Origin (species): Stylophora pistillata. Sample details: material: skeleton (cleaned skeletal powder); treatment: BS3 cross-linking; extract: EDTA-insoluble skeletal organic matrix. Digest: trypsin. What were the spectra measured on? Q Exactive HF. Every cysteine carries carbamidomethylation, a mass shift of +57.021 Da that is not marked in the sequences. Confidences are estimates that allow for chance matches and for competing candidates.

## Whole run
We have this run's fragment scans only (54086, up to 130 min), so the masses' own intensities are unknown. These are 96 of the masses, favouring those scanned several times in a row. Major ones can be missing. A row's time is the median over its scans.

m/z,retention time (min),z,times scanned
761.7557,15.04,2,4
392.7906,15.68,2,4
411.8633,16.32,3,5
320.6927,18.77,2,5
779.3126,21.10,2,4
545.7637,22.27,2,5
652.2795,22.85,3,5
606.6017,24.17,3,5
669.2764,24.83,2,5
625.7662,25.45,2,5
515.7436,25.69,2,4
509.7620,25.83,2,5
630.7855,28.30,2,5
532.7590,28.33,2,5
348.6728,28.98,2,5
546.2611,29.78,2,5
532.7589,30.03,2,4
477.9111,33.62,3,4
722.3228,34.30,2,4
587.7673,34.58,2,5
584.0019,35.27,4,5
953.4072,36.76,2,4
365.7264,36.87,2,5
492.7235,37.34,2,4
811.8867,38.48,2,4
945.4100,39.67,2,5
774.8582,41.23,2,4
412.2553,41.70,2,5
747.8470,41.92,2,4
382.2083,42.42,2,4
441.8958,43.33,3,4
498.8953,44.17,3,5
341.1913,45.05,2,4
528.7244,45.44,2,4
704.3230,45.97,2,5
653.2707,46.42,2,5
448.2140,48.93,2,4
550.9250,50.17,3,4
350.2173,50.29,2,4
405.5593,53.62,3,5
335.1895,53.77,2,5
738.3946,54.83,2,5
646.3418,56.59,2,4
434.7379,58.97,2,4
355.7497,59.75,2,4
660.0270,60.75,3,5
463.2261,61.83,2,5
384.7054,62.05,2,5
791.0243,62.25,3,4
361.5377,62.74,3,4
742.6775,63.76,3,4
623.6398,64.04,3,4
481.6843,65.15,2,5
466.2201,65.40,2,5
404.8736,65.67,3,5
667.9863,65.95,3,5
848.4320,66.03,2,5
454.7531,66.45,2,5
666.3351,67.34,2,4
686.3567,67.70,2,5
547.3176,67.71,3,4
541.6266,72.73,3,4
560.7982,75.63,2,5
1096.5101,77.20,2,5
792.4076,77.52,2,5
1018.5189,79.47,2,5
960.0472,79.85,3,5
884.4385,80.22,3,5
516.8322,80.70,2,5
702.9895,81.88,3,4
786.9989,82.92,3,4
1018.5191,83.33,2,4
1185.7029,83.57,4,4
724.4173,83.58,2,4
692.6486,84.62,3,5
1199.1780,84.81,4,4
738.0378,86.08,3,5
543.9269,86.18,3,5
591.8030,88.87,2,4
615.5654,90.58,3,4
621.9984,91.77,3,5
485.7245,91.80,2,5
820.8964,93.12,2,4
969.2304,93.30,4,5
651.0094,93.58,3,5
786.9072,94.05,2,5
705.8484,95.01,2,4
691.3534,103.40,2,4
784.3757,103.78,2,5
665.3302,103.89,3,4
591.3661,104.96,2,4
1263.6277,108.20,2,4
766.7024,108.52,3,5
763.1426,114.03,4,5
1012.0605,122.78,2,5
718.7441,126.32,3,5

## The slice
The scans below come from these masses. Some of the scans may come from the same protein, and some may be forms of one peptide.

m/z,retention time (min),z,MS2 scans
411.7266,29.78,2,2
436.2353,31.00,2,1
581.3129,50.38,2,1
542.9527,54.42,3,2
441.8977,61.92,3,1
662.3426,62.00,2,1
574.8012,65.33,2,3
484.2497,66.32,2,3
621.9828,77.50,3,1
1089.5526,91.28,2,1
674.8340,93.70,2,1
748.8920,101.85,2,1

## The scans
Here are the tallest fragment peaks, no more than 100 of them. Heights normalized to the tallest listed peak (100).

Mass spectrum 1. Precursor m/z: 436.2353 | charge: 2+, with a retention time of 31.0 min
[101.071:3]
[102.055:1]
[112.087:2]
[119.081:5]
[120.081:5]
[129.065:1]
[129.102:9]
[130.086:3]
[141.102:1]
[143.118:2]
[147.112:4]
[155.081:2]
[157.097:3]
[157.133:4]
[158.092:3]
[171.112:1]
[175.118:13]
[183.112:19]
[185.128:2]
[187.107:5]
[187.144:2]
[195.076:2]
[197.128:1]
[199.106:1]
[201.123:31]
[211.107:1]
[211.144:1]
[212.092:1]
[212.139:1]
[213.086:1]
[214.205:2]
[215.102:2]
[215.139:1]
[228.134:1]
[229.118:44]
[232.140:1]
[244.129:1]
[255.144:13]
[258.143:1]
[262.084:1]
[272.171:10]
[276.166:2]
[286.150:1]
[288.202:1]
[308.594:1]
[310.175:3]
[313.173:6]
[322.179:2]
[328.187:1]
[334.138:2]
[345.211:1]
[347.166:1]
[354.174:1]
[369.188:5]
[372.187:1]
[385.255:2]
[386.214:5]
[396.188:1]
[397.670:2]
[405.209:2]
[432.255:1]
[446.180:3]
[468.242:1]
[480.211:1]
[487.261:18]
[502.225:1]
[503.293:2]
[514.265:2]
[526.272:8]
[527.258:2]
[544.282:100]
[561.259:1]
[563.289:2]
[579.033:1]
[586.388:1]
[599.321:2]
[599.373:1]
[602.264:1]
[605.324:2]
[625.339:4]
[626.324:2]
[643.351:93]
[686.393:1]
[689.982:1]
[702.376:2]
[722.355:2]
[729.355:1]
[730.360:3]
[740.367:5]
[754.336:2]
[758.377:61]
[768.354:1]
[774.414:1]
Explained peaks: 175.118 y1 +R; 272.171 y2 +P; 386.214 y3 +N; 487.261 y4 +T; 544.282 y5 +G; 643.351 y6 +V; 322.179 y6++; 758.377 y7 +N[+0.9840]; 229.118 b2 +LN[+0.9840]; 328.187 b3 +V; 158.092 y1-NH3; 255.144 y2-NH3; 369.188 y3-NH3; 526.272 y5-H2O; 527.258 y5-NH3; 625.339 y6-H2O; 626.324 y6-NH3; 313.173 y6-H2O++; 740.367 y7-H2O; 211.107 b2-H2O; 212.092 b2-NH3; 310.175 b3-H2O; 468.242 b5-H2O; 201.123 a2; 129.102 internal VG-CO; 157.097 internal VG; 187.107 internal N[+0.9840]V-CO; 215.102 internal N[+0.9840]V; 258.143 internal VGT; 372.187 internal VGTN; 112.087 R-NH3 immonium
Leading candidate: LN[+0.9840]VGTNPR - 0.99
Protein: Contactin-associated protein-like 2 (Cntnap2, A0A2B4SVV2)

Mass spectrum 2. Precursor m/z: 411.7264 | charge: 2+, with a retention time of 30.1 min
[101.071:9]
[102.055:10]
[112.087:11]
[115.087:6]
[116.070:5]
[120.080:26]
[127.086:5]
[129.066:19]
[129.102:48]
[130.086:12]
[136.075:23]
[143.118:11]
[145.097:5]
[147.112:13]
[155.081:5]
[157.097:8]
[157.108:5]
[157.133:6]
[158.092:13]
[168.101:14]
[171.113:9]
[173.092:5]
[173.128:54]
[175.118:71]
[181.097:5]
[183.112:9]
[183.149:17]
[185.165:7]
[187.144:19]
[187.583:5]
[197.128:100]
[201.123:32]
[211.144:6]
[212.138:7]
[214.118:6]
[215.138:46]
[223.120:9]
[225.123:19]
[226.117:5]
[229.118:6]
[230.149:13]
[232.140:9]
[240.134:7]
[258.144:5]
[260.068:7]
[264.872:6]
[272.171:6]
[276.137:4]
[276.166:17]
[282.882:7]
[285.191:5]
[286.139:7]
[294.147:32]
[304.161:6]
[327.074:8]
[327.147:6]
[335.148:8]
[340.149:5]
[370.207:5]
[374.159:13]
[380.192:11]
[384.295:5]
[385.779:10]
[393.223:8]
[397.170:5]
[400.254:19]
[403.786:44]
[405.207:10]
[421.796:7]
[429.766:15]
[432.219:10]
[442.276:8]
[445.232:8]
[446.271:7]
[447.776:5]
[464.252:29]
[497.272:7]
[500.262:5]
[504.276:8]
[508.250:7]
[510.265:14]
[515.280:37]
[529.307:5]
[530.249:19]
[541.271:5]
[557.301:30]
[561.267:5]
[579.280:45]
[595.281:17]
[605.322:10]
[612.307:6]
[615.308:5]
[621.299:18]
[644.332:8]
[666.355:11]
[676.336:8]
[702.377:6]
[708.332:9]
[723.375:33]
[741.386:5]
Explained peaks: none made
Leading candidate: no peptide assigned

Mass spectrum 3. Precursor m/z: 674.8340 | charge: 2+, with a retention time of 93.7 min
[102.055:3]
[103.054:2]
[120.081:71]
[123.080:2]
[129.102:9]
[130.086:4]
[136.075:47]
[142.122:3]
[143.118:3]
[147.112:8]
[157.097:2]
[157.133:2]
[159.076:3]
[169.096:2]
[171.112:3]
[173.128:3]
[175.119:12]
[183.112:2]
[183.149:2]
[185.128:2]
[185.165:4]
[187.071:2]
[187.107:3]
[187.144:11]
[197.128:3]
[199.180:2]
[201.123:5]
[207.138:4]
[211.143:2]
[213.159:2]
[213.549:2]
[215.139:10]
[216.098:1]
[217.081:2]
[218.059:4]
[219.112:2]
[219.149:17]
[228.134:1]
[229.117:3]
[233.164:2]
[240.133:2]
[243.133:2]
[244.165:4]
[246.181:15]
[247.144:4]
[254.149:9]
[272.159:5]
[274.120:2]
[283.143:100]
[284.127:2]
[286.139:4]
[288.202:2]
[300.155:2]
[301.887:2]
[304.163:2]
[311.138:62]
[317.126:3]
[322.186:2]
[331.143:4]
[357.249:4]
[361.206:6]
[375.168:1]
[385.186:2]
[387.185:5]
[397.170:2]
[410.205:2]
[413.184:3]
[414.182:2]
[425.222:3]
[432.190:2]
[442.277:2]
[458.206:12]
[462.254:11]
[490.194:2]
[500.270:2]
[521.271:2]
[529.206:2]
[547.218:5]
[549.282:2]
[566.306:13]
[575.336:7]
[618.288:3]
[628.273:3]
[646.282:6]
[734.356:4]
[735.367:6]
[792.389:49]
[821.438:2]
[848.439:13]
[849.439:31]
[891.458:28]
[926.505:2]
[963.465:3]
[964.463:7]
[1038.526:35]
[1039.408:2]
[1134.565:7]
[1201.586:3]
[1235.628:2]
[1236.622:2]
Explained peaks: 147.112 y1 +K; 246.181 y2 +V; 361.206 y3 +D; 462.254 y4 +T; 575.336 y5 +L; 735.367 y6 +C; 792.389 y7 +G; 891.458 y8 +V; 1038.526 y9 +F; 1201.586 y10 +Y; 311.138 b2 +FY; 458.206 b3 +F; 129.102 y1-H2O; 130.086 y1-NH3; 283.143 a2; 157.097 internal VG; 217.081 internal TD; 218.059 internal GC; 219.149 internal FV-CO; 247.144 internal FV; 274.120 internal CL; 304.163 internal FVG; 317.126 internal VGC; 331.143 internal GCL; 375.168 internal CLT; 410.205 internal YFV; 432.190 internal GCLT; 490.194 internal CLTD; 120.081 F immonium; 136.075 Y immonium
Leading candidate: FYFVGCLTDVK - 0.99
Protein: Contactin-associated protein-like 2 (Cntnap2, A0A2B4SVV2)
Likely co-fragmented peptide: ITGLDPANPFFR (2+), giving 175.119 y1; 215.139 b2; 272.159 b3; 322.186 y2; 500.270 b5; 566.306 y4; 848.439 y7; 963.465 y8

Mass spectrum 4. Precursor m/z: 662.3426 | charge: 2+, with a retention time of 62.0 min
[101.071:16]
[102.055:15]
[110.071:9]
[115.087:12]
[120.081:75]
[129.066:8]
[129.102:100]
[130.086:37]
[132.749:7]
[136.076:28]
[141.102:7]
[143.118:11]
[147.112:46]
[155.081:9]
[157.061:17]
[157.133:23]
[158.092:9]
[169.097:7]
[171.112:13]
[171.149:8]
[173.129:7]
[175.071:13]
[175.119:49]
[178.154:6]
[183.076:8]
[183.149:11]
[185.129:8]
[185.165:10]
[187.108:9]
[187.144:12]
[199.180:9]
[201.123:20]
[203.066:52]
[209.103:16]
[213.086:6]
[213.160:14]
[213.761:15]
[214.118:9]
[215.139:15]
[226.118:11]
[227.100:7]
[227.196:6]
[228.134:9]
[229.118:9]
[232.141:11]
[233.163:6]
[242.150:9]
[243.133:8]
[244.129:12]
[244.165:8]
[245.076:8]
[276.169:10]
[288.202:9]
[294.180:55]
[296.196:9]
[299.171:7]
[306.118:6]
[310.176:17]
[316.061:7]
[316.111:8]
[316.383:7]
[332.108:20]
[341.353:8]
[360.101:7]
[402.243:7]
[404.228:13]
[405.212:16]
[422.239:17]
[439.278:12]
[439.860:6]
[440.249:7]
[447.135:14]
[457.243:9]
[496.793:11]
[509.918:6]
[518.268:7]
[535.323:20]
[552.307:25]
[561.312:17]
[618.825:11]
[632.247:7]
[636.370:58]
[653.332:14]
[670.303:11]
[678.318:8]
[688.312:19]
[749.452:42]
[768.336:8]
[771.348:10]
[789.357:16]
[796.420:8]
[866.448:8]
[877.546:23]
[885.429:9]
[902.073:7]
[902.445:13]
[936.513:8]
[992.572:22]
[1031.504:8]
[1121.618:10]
Explained peaks: 147.112 y1 +K; 294.180 y2 +F; 422.239 y3 +Q; 535.323 y4 +L; 636.370 y5 +T; 749.452 y6 +L; 877.546 y7 +K; 439.278 y7++; 992.572 y8 +D; 496.793 y8++; 1121.618 y9 +E; 561.312 y9++; 618.825 y10++ +D; 203.066 b2 +SD; 332.108 b3 +E; 447.135 b4 +D; 688.312 b6 +KL; 789.357 b7 +T; 902.445 b8 +L; 129.102 y1-H2O; 130.086 y1-NH3; 276.169 y2-H2O; 404.228 y3-H2O; 405.212 y3-NH3; 310.176 y5-NH3++; 552.307 y9-H2O++; 670.303 b6-H2O; 771.348 b7-H2O; 175.071 a2; 653.332 precursor-H2O++; 187.144 internal LT-CO; 215.139 internal LT; 242.150 internal LQ; 244.129 internal DK; 245.076 internal DE; 360.101 internal DED; 101.071 Q immonium; 102.055 E immonium; 120.081 F immonium
Leading candidate: SDEDKLTLQFK - 0.99
Protein: Contactin-associated protein-like 2 (Cntnap2, A0A2B4SVV2)

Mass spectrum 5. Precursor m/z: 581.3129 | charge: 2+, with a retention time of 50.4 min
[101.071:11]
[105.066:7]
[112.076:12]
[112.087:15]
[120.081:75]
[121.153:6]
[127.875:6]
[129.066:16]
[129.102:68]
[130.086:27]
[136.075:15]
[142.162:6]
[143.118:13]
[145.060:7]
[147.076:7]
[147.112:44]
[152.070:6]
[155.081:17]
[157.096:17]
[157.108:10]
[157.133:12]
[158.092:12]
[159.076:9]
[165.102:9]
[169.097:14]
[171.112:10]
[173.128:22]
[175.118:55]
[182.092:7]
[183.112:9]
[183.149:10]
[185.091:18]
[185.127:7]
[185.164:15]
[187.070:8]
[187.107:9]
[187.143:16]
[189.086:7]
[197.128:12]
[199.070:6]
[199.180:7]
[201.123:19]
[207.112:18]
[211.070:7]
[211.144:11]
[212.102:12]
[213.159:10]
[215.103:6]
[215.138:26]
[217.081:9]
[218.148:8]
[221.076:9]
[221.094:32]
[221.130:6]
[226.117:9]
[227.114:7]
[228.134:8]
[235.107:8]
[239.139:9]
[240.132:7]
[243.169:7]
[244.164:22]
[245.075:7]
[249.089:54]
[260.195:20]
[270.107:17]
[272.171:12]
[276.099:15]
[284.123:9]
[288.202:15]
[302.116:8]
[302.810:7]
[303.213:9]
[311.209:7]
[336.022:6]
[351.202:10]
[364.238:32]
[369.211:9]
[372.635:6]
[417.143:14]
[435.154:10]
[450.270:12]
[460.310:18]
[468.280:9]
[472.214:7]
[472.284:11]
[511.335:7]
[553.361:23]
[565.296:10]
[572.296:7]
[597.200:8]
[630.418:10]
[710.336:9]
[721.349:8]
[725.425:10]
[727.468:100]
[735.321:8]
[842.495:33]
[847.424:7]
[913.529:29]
Explained peaks: 147.112 y1 +K; 260.195 y2 +I; 460.310 y4 +TV; 630.418 y6 +AV; 727.468 y7 +P; 364.238 y7++; 842.495 y8 +D; 913.529 y9 +A; 249.089 b2 +M[+15.9949]T; 435.154 b4 +AD; 129.102 y1-H2O; 130.086 y1-NH3; 243.169 y2-NH3; 185.091 b2-CH4SO; 302.116 b3-H2O; 417.143 b4-H2O; 221.094 a2; 284.123 internal ADP; 369.211 internal PAVT; 468.280 internal PAVTV
Leading candidate: M[+15.9949]TADPAVTVIK - 0.99
Protein: Contactin-associated protein-like 2 (Cntnap2, A0A2B4SVV2)

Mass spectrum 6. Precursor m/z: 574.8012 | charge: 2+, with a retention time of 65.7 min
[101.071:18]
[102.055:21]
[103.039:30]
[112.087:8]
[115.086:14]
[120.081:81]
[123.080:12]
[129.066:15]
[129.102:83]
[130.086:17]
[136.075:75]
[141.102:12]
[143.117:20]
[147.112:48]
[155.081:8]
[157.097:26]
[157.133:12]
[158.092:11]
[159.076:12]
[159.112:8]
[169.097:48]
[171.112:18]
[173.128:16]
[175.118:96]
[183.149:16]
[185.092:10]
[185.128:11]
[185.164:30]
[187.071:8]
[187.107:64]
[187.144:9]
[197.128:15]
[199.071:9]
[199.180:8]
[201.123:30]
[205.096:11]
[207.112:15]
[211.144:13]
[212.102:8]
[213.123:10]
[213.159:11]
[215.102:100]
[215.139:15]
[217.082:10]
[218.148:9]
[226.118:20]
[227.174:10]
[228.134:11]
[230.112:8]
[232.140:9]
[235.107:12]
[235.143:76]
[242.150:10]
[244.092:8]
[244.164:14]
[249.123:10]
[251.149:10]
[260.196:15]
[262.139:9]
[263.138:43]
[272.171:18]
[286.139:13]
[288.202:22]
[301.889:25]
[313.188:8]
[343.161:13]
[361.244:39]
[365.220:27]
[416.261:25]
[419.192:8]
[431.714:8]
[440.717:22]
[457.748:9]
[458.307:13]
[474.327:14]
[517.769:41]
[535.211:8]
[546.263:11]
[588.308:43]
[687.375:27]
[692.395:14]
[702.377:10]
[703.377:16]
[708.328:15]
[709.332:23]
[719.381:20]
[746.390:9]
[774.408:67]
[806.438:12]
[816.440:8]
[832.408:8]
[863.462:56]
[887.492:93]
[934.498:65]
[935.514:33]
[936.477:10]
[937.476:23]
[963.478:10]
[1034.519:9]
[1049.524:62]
Explained peaks: 147.112 y1 +K; 260.196 y2 +I; 361.244 y3 +T; 474.327 y4 +I; 692.395 y5 +W[+31.9898]; 806.438 y6 +N; 863.462 y7 +G; 934.498 y8 +A; 1049.524 y9 +D; 215.102 b2 +VD; 286.139 b3 +A; 343.161 b4 +G; 129.102 y1-H2O; 130.086 y1-NH3; 187.107 a2; 244.092 internal DAG
Leading candidate: VDAGNW[+31.9898]ITIK - 0.90
Protein: Contactin-associated protein-like 2 (Cntnap2, A0A2B4SVV2)

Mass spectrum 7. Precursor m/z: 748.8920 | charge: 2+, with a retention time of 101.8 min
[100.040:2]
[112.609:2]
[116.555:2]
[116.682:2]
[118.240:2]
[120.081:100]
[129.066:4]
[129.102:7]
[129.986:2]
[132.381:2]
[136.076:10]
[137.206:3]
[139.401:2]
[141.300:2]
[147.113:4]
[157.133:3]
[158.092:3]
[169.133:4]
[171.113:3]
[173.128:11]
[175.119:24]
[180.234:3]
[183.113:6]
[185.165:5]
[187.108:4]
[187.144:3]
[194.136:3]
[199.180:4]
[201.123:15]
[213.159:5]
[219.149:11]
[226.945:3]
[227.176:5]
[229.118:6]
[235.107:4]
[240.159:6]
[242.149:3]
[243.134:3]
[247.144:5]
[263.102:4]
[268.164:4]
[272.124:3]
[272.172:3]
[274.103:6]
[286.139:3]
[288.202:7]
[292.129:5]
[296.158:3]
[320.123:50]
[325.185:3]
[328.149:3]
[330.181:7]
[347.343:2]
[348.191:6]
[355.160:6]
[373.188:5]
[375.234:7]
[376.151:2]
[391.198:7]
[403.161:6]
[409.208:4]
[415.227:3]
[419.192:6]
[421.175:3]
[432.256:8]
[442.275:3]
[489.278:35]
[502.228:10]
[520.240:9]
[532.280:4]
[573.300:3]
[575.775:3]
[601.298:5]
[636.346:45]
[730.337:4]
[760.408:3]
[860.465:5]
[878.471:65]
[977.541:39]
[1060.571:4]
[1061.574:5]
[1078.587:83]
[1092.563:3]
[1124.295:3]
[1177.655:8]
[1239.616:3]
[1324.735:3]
Explained peaks: 175.119 y1 +R; 288.202 y2 +L; 375.234 y3 +S; 432.256 y4 +G; 489.278 y5 +G; 636.346 y6 +F; 878.471 y8 +EL; 977.541 y9 +V; 1078.587 y10 +T; 1177.655 y11 +V; 1324.735 y12 +F; 320.123 b3 +GDF; 419.192 b4 +V; 520.240 b5 +T; 158.092 y1-NH3; 415.227 y4-NH3; 860.465 y8-H2O; 1060.571 y10-H2O; 502.228 b5-H2O; 601.298 b6-H2O; 730.337 b7-H2O; 292.129 a3; 391.198 a4; 173.128 internal VT-CO; 183.113 internal VT-H2O; 201.123 internal VT; 219.149 internal FV-CO; 229.118 internal VE; 235.107 internal DF-CO; 243.134 internal EL; 247.144 internal FV; 263.102 internal DF; 330.181 internal FVT-H2O; 348.191 internal FVT; 120.081 F immonium; 1061.574 y10-H2O M+1
Leading candidate: GDFVTVELFGGSLR - 0.99
Protein: Contactin-associated protein-like 2 (Cntnap2, A0A2B4SVV2)

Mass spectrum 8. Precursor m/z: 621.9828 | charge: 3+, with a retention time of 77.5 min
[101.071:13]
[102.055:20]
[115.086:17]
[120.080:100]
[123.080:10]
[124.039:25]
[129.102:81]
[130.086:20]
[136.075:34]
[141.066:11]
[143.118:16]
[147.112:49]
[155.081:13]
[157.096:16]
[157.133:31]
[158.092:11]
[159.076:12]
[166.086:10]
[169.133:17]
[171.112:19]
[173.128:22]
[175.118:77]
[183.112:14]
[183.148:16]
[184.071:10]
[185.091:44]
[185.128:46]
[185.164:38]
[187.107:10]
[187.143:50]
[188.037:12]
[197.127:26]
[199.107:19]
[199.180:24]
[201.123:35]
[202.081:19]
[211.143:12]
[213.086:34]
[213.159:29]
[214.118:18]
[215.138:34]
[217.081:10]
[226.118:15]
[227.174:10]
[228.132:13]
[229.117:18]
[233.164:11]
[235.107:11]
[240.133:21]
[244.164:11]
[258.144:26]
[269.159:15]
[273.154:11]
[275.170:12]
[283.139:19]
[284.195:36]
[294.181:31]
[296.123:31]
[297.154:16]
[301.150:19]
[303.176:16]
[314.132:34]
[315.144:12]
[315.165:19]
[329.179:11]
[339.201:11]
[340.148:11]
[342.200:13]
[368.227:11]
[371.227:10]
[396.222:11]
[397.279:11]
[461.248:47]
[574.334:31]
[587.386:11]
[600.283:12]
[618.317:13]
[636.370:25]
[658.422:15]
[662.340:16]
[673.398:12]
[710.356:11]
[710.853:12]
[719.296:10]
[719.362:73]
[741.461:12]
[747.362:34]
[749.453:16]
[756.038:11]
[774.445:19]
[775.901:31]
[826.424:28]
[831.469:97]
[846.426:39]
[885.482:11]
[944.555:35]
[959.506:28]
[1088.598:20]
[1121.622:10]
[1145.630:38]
Against scan 4, the neutral mass is about 540.26 Da heavier. Recurring here: scan 4's y1, y2, y5, y6 and y9.
Explained peaks: 147.112 y1 +K; 294.181 y2 +F; 636.370 y5 +TLQ; 749.453 y6 +L; 1121.622 y9 +EDK; 662.340 y11++ +SD; 719.362 y12++ +N; 775.901 y13++ +I; 826.424 y14++ +T; 213.086 b2 +DP; 314.132 b3 +T; 129.102 y1-H2O; 130.086 y1-NH3; 710.356 y12-H2O++; 710.853 y12-NH3++; 296.123 b3-H2O; 185.091 a2; 297.154 internal INS-H2O; 315.165 internal INS; 329.179 internal TIN; 101.071 Q immonium; 102.055 E immonium; 120.080 F immonium
Leading candidate: DPTINSDEDKLTLQFK - 0.99
Protein: Contactin-associated protein-like 2 (Cntnap2, A0A2B4SVV2)

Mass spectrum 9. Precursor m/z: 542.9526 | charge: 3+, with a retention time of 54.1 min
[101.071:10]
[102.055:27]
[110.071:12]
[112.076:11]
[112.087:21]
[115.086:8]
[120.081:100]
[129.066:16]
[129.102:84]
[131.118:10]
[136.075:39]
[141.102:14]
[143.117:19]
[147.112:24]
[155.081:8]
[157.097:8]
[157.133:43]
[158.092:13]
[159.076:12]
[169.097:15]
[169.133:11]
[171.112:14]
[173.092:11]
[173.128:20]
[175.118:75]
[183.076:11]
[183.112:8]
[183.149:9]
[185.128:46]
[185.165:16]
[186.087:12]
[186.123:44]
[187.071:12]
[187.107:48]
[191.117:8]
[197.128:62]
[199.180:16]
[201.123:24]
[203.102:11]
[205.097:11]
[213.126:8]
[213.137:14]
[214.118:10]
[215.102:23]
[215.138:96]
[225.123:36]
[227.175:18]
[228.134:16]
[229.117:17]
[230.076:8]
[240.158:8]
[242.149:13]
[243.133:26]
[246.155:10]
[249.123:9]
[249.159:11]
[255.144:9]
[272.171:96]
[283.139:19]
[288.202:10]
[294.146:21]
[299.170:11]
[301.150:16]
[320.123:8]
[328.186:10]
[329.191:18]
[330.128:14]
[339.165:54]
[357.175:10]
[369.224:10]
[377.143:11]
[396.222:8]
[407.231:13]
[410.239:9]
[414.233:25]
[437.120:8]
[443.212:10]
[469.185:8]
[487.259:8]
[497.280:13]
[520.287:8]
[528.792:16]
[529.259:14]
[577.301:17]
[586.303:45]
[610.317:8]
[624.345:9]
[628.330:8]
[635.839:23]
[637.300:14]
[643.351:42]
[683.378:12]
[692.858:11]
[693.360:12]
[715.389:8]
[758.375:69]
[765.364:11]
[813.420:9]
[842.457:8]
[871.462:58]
Compared with scan 1, this peptide measures about 755.38 Da heavier. The peaks in common include that scan's y1, y2, y4, y6 and y7.
Explained peaks: 175.118 y1 +R; 272.171 y2 +P; 487.259 y4 +TN; 643.351 y6 +VG; 758.375 y7 +N[+0.9840]; 871.462 y8 +L; 586.303 y11++ +GDK; 635.839 y12++ +V; 692.858 y13++ +N; 243.133 b2 +EL; 357.175 b3 +N; 158.092 y1-NH3; 255.144 y2-NH3; 577.301 y11-H2O++; 225.123 b2-H2O; 339.165 b3-H2O; 102.055 a1; 215.138 a2; 301.150 internal GDK; 328.186 internal LN[+0.9840]V; 414.233 internal GDKL; 112.087 R-NH3 immonium; 693.360 y13++ M+1
Leading candidate: ELNVGDKLN[+0.9840]VGTNPR - 0.98
Protein: a variant or close relative of Contactin-associated protein-like 2 (Cntnap2, A0A2B4SVV2)

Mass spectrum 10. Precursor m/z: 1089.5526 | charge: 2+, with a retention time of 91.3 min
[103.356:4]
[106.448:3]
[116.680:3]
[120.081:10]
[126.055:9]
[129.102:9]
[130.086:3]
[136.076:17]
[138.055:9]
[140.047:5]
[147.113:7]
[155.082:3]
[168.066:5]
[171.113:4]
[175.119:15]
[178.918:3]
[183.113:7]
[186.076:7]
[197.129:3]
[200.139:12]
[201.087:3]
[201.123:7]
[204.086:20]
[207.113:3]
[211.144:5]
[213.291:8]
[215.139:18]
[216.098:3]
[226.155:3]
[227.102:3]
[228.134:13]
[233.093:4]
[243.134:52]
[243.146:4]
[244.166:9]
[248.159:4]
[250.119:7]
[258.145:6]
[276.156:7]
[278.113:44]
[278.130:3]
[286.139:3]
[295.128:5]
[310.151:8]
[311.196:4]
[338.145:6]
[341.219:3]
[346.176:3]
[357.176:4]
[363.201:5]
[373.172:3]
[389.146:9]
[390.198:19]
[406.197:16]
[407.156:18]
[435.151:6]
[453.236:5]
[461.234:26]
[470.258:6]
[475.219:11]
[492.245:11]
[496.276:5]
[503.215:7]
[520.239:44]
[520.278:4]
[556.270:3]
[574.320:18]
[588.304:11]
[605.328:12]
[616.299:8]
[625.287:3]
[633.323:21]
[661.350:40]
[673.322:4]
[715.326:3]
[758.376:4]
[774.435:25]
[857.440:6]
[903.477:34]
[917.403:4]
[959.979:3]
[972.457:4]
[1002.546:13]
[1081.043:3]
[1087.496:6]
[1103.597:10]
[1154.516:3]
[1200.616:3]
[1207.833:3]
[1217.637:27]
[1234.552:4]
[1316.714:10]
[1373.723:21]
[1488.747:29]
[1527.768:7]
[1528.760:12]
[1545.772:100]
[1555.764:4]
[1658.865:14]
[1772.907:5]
Explained peaks: 147.113 y1 +K; 276.156 y2 +E; 390.198 y3 +N; 461.234 y4 +A; 574.320 y5 +L; 661.350 y6 +S; 774.435 y7 +L; 1002.546 y9 +ID; 1103.597 y10 +T; 1488.747 y14; 1545.772 y15 +G; 1658.865 y16 +I; 1772.907 y17 +N; 243.134 b2 +LE; 406.197 b3 +Y; 520.239 b4 +N; 633.323 b5 +I; 129.102 y1-H2O; 130.086 y1-NH3; 258.145 y2-H2O; 373.172 y3-NH3; 1200.616 y11-H2O; 1527.768 y15-H2O; 1528.760 y15-NH3; 959.979 y18-NH3++; 503.215 b4-NH3; 616.299 b5-NH3; 673.322 b6-NH3; 215.139 a2; 492.245 a4; 605.328 a5; 1081.043 precursor-NH3++; 171.113 internal IG; 183.113 internal LS-H2O; 200.139 internal NI-CO; 201.123 internal LS; 228.134 internal NI; 250.119 internal YN-CO; 278.113 internal YN; 389.146 internal EYN-H2O; 407.156 internal EYN; 136.076 Y immonium
Leading candidate: LEYNIGNGVS[+27.9949]TIDLSLANEK - 0.85
Protein: a variant or close relative of Contactin-associated protein-like 2 (Cntnap2, A0A2B4SVV2)

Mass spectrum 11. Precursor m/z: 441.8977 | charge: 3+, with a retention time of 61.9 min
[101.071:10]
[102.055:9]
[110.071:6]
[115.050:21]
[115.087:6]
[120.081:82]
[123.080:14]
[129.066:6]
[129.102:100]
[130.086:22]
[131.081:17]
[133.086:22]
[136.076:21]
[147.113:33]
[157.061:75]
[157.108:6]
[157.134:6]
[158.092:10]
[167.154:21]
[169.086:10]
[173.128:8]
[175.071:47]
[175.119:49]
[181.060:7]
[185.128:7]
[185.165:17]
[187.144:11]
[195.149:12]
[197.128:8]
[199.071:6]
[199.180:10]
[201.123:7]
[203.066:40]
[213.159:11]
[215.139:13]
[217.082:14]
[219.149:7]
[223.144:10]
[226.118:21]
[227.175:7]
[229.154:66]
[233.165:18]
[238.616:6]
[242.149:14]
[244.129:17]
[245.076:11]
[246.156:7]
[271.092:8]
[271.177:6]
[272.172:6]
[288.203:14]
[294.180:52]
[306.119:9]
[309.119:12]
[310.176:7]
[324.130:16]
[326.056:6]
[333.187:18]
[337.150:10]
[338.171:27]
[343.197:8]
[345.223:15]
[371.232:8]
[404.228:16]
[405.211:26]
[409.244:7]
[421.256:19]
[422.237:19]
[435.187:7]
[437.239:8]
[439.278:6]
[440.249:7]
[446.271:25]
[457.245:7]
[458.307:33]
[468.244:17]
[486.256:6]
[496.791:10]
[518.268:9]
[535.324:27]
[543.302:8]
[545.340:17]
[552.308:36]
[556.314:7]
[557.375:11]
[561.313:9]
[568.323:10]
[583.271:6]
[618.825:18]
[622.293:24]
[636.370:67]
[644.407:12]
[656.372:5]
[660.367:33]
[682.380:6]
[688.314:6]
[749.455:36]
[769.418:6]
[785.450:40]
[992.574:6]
Same neutral mass as scan 4, at another charge and at about the same time. Shared peaks include scan 4's y4, y5, y6, y7++, y8, y8++, y9++ and y10++.
Explained peaks: 147.113 y1 +K; 294.180 y2 +F; 422.237 y3 +Q; 535.324 y4 +L; 636.370 y5 +T; 749.455 y6 +L; 439.278 y7++ +K; 992.574 y8 +D; 496.791 y8++; 561.313 y9++ +E; 618.825 y10++ +D; 203.066 b2 +SD; 688.314 b6; 129.102 y1-H2O; 130.086 y1-NH3; 404.228 y3-H2O; 405.211 y3-NH3; 310.176 y5-NH3++; 552.308 y9-H2O++; 175.071 a2; 343.197 internal TLQ; 486.256 internal EDKL; 101.071 Q immonium; 102.055 E immonium; 120.081 F immonium
Leading candidate: SDEDKLTLQFK - 0.99
Protein: Contactin-associated protein-like 2 (Cntnap2, A0A2B4SVV2)

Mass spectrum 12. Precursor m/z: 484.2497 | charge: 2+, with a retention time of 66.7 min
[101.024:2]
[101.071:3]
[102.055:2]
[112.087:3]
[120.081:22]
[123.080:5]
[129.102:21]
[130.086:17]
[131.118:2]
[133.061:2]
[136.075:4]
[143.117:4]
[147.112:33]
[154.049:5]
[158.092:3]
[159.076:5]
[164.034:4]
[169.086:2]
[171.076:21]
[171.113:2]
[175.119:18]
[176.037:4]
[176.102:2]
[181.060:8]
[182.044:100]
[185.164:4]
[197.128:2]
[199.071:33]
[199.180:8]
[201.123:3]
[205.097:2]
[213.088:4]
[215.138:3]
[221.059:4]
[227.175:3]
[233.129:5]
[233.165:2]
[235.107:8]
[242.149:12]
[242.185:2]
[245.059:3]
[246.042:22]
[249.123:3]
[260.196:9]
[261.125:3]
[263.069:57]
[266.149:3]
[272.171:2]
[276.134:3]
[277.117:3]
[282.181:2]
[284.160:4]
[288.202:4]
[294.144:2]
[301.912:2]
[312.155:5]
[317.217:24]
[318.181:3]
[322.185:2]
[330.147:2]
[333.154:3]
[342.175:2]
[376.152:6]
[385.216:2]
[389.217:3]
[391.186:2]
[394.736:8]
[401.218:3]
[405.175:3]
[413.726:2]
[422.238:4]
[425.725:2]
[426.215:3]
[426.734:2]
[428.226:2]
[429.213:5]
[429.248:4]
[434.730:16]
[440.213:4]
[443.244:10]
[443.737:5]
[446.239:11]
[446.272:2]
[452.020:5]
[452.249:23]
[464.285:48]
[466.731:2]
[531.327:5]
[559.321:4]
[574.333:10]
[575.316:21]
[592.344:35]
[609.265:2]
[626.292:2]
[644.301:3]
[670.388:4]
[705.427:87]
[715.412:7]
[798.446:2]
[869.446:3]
Explained peaks: 147.112 y1 +K; 260.196 y2 +L; 317.217 y3 +G; 464.285 y4 +F; 592.344 y5 +Q; 705.427 y6 +L; 426.734 y7++ +M[+15.9949]; 263.069 b2 +N[+0.9840]M[+15.9949]; 376.152 b3 +L; 129.102 y1-H2O; 130.086 y1-NH3; 242.185 y2-H2O; 446.272 y4-H2O; 575.316 y5-NH3; 394.736 y7-CH4SO++; 199.071 b2-CH4SO; 245.059 b2-H2O; 246.042 b2-NH3; 312.155 b3-CH4SO; 440.213 b4-CH4SO; 644.301 b6-CH4SO; 452.249 precursor-CH4SO++; 143.117 internal GL-CO; 171.113 internal GL; 205.097 internal FG; 233.129 internal M[+15.9949]L-CO; 242.149 internal LQ; 261.125 internal M[+15.9949]L; 276.134 internal QF; 318.181 internal FGL; 333.154 internal QFG; 389.217 internal LQF; 446.239 internal LQFG; 101.071 Q immonium; 120.081 F immonium
Leading candidate: N[+0.9840]M[+15.9949]LQFGLK - 0.99
Protein: Contactin-associated protein-like 2 (Cntnap2, A0A2B4SVV2)

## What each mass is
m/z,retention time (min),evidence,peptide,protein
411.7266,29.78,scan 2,not assigned,-
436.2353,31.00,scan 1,LN[+0.9840]VGTNPR,Cntnap2
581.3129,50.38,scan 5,M[+15.9949]TADPAVTVIK,Cntnap2
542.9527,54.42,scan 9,ELNVGDKLN[+0.9840]VGTNPR,a variant or close relative of Cntnap2
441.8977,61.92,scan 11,SDEDKLTLQFK,Cntnap2
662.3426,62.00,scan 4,SDEDKLTLQFK,Cntnap2
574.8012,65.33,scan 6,VDAGNW[+31.9898]ITIK,Cntnap2
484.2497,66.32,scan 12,N[+0.9840]M[+15.9949]LQFGLK,Cntnap2
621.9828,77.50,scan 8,DPTINSDEDKLTLQFK,Cntnap2
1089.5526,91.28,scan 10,LEYNIGNGVS[+27.9949]TIDLSLANEK,a variant or close relative of Cntnap2
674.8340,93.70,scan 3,FYFVGCLTDVK,Cntnap2
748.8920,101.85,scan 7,GDFVTVELFGGSLR,Cntnap2

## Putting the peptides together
- Scans 1, 3, 4, 5, 6, 7, 8, 9, 10, 11 and 12: 10 peptides of Contactin-associated protein-like 2 (Cntnap2, A0A2B4SVV2) or of its close relatives.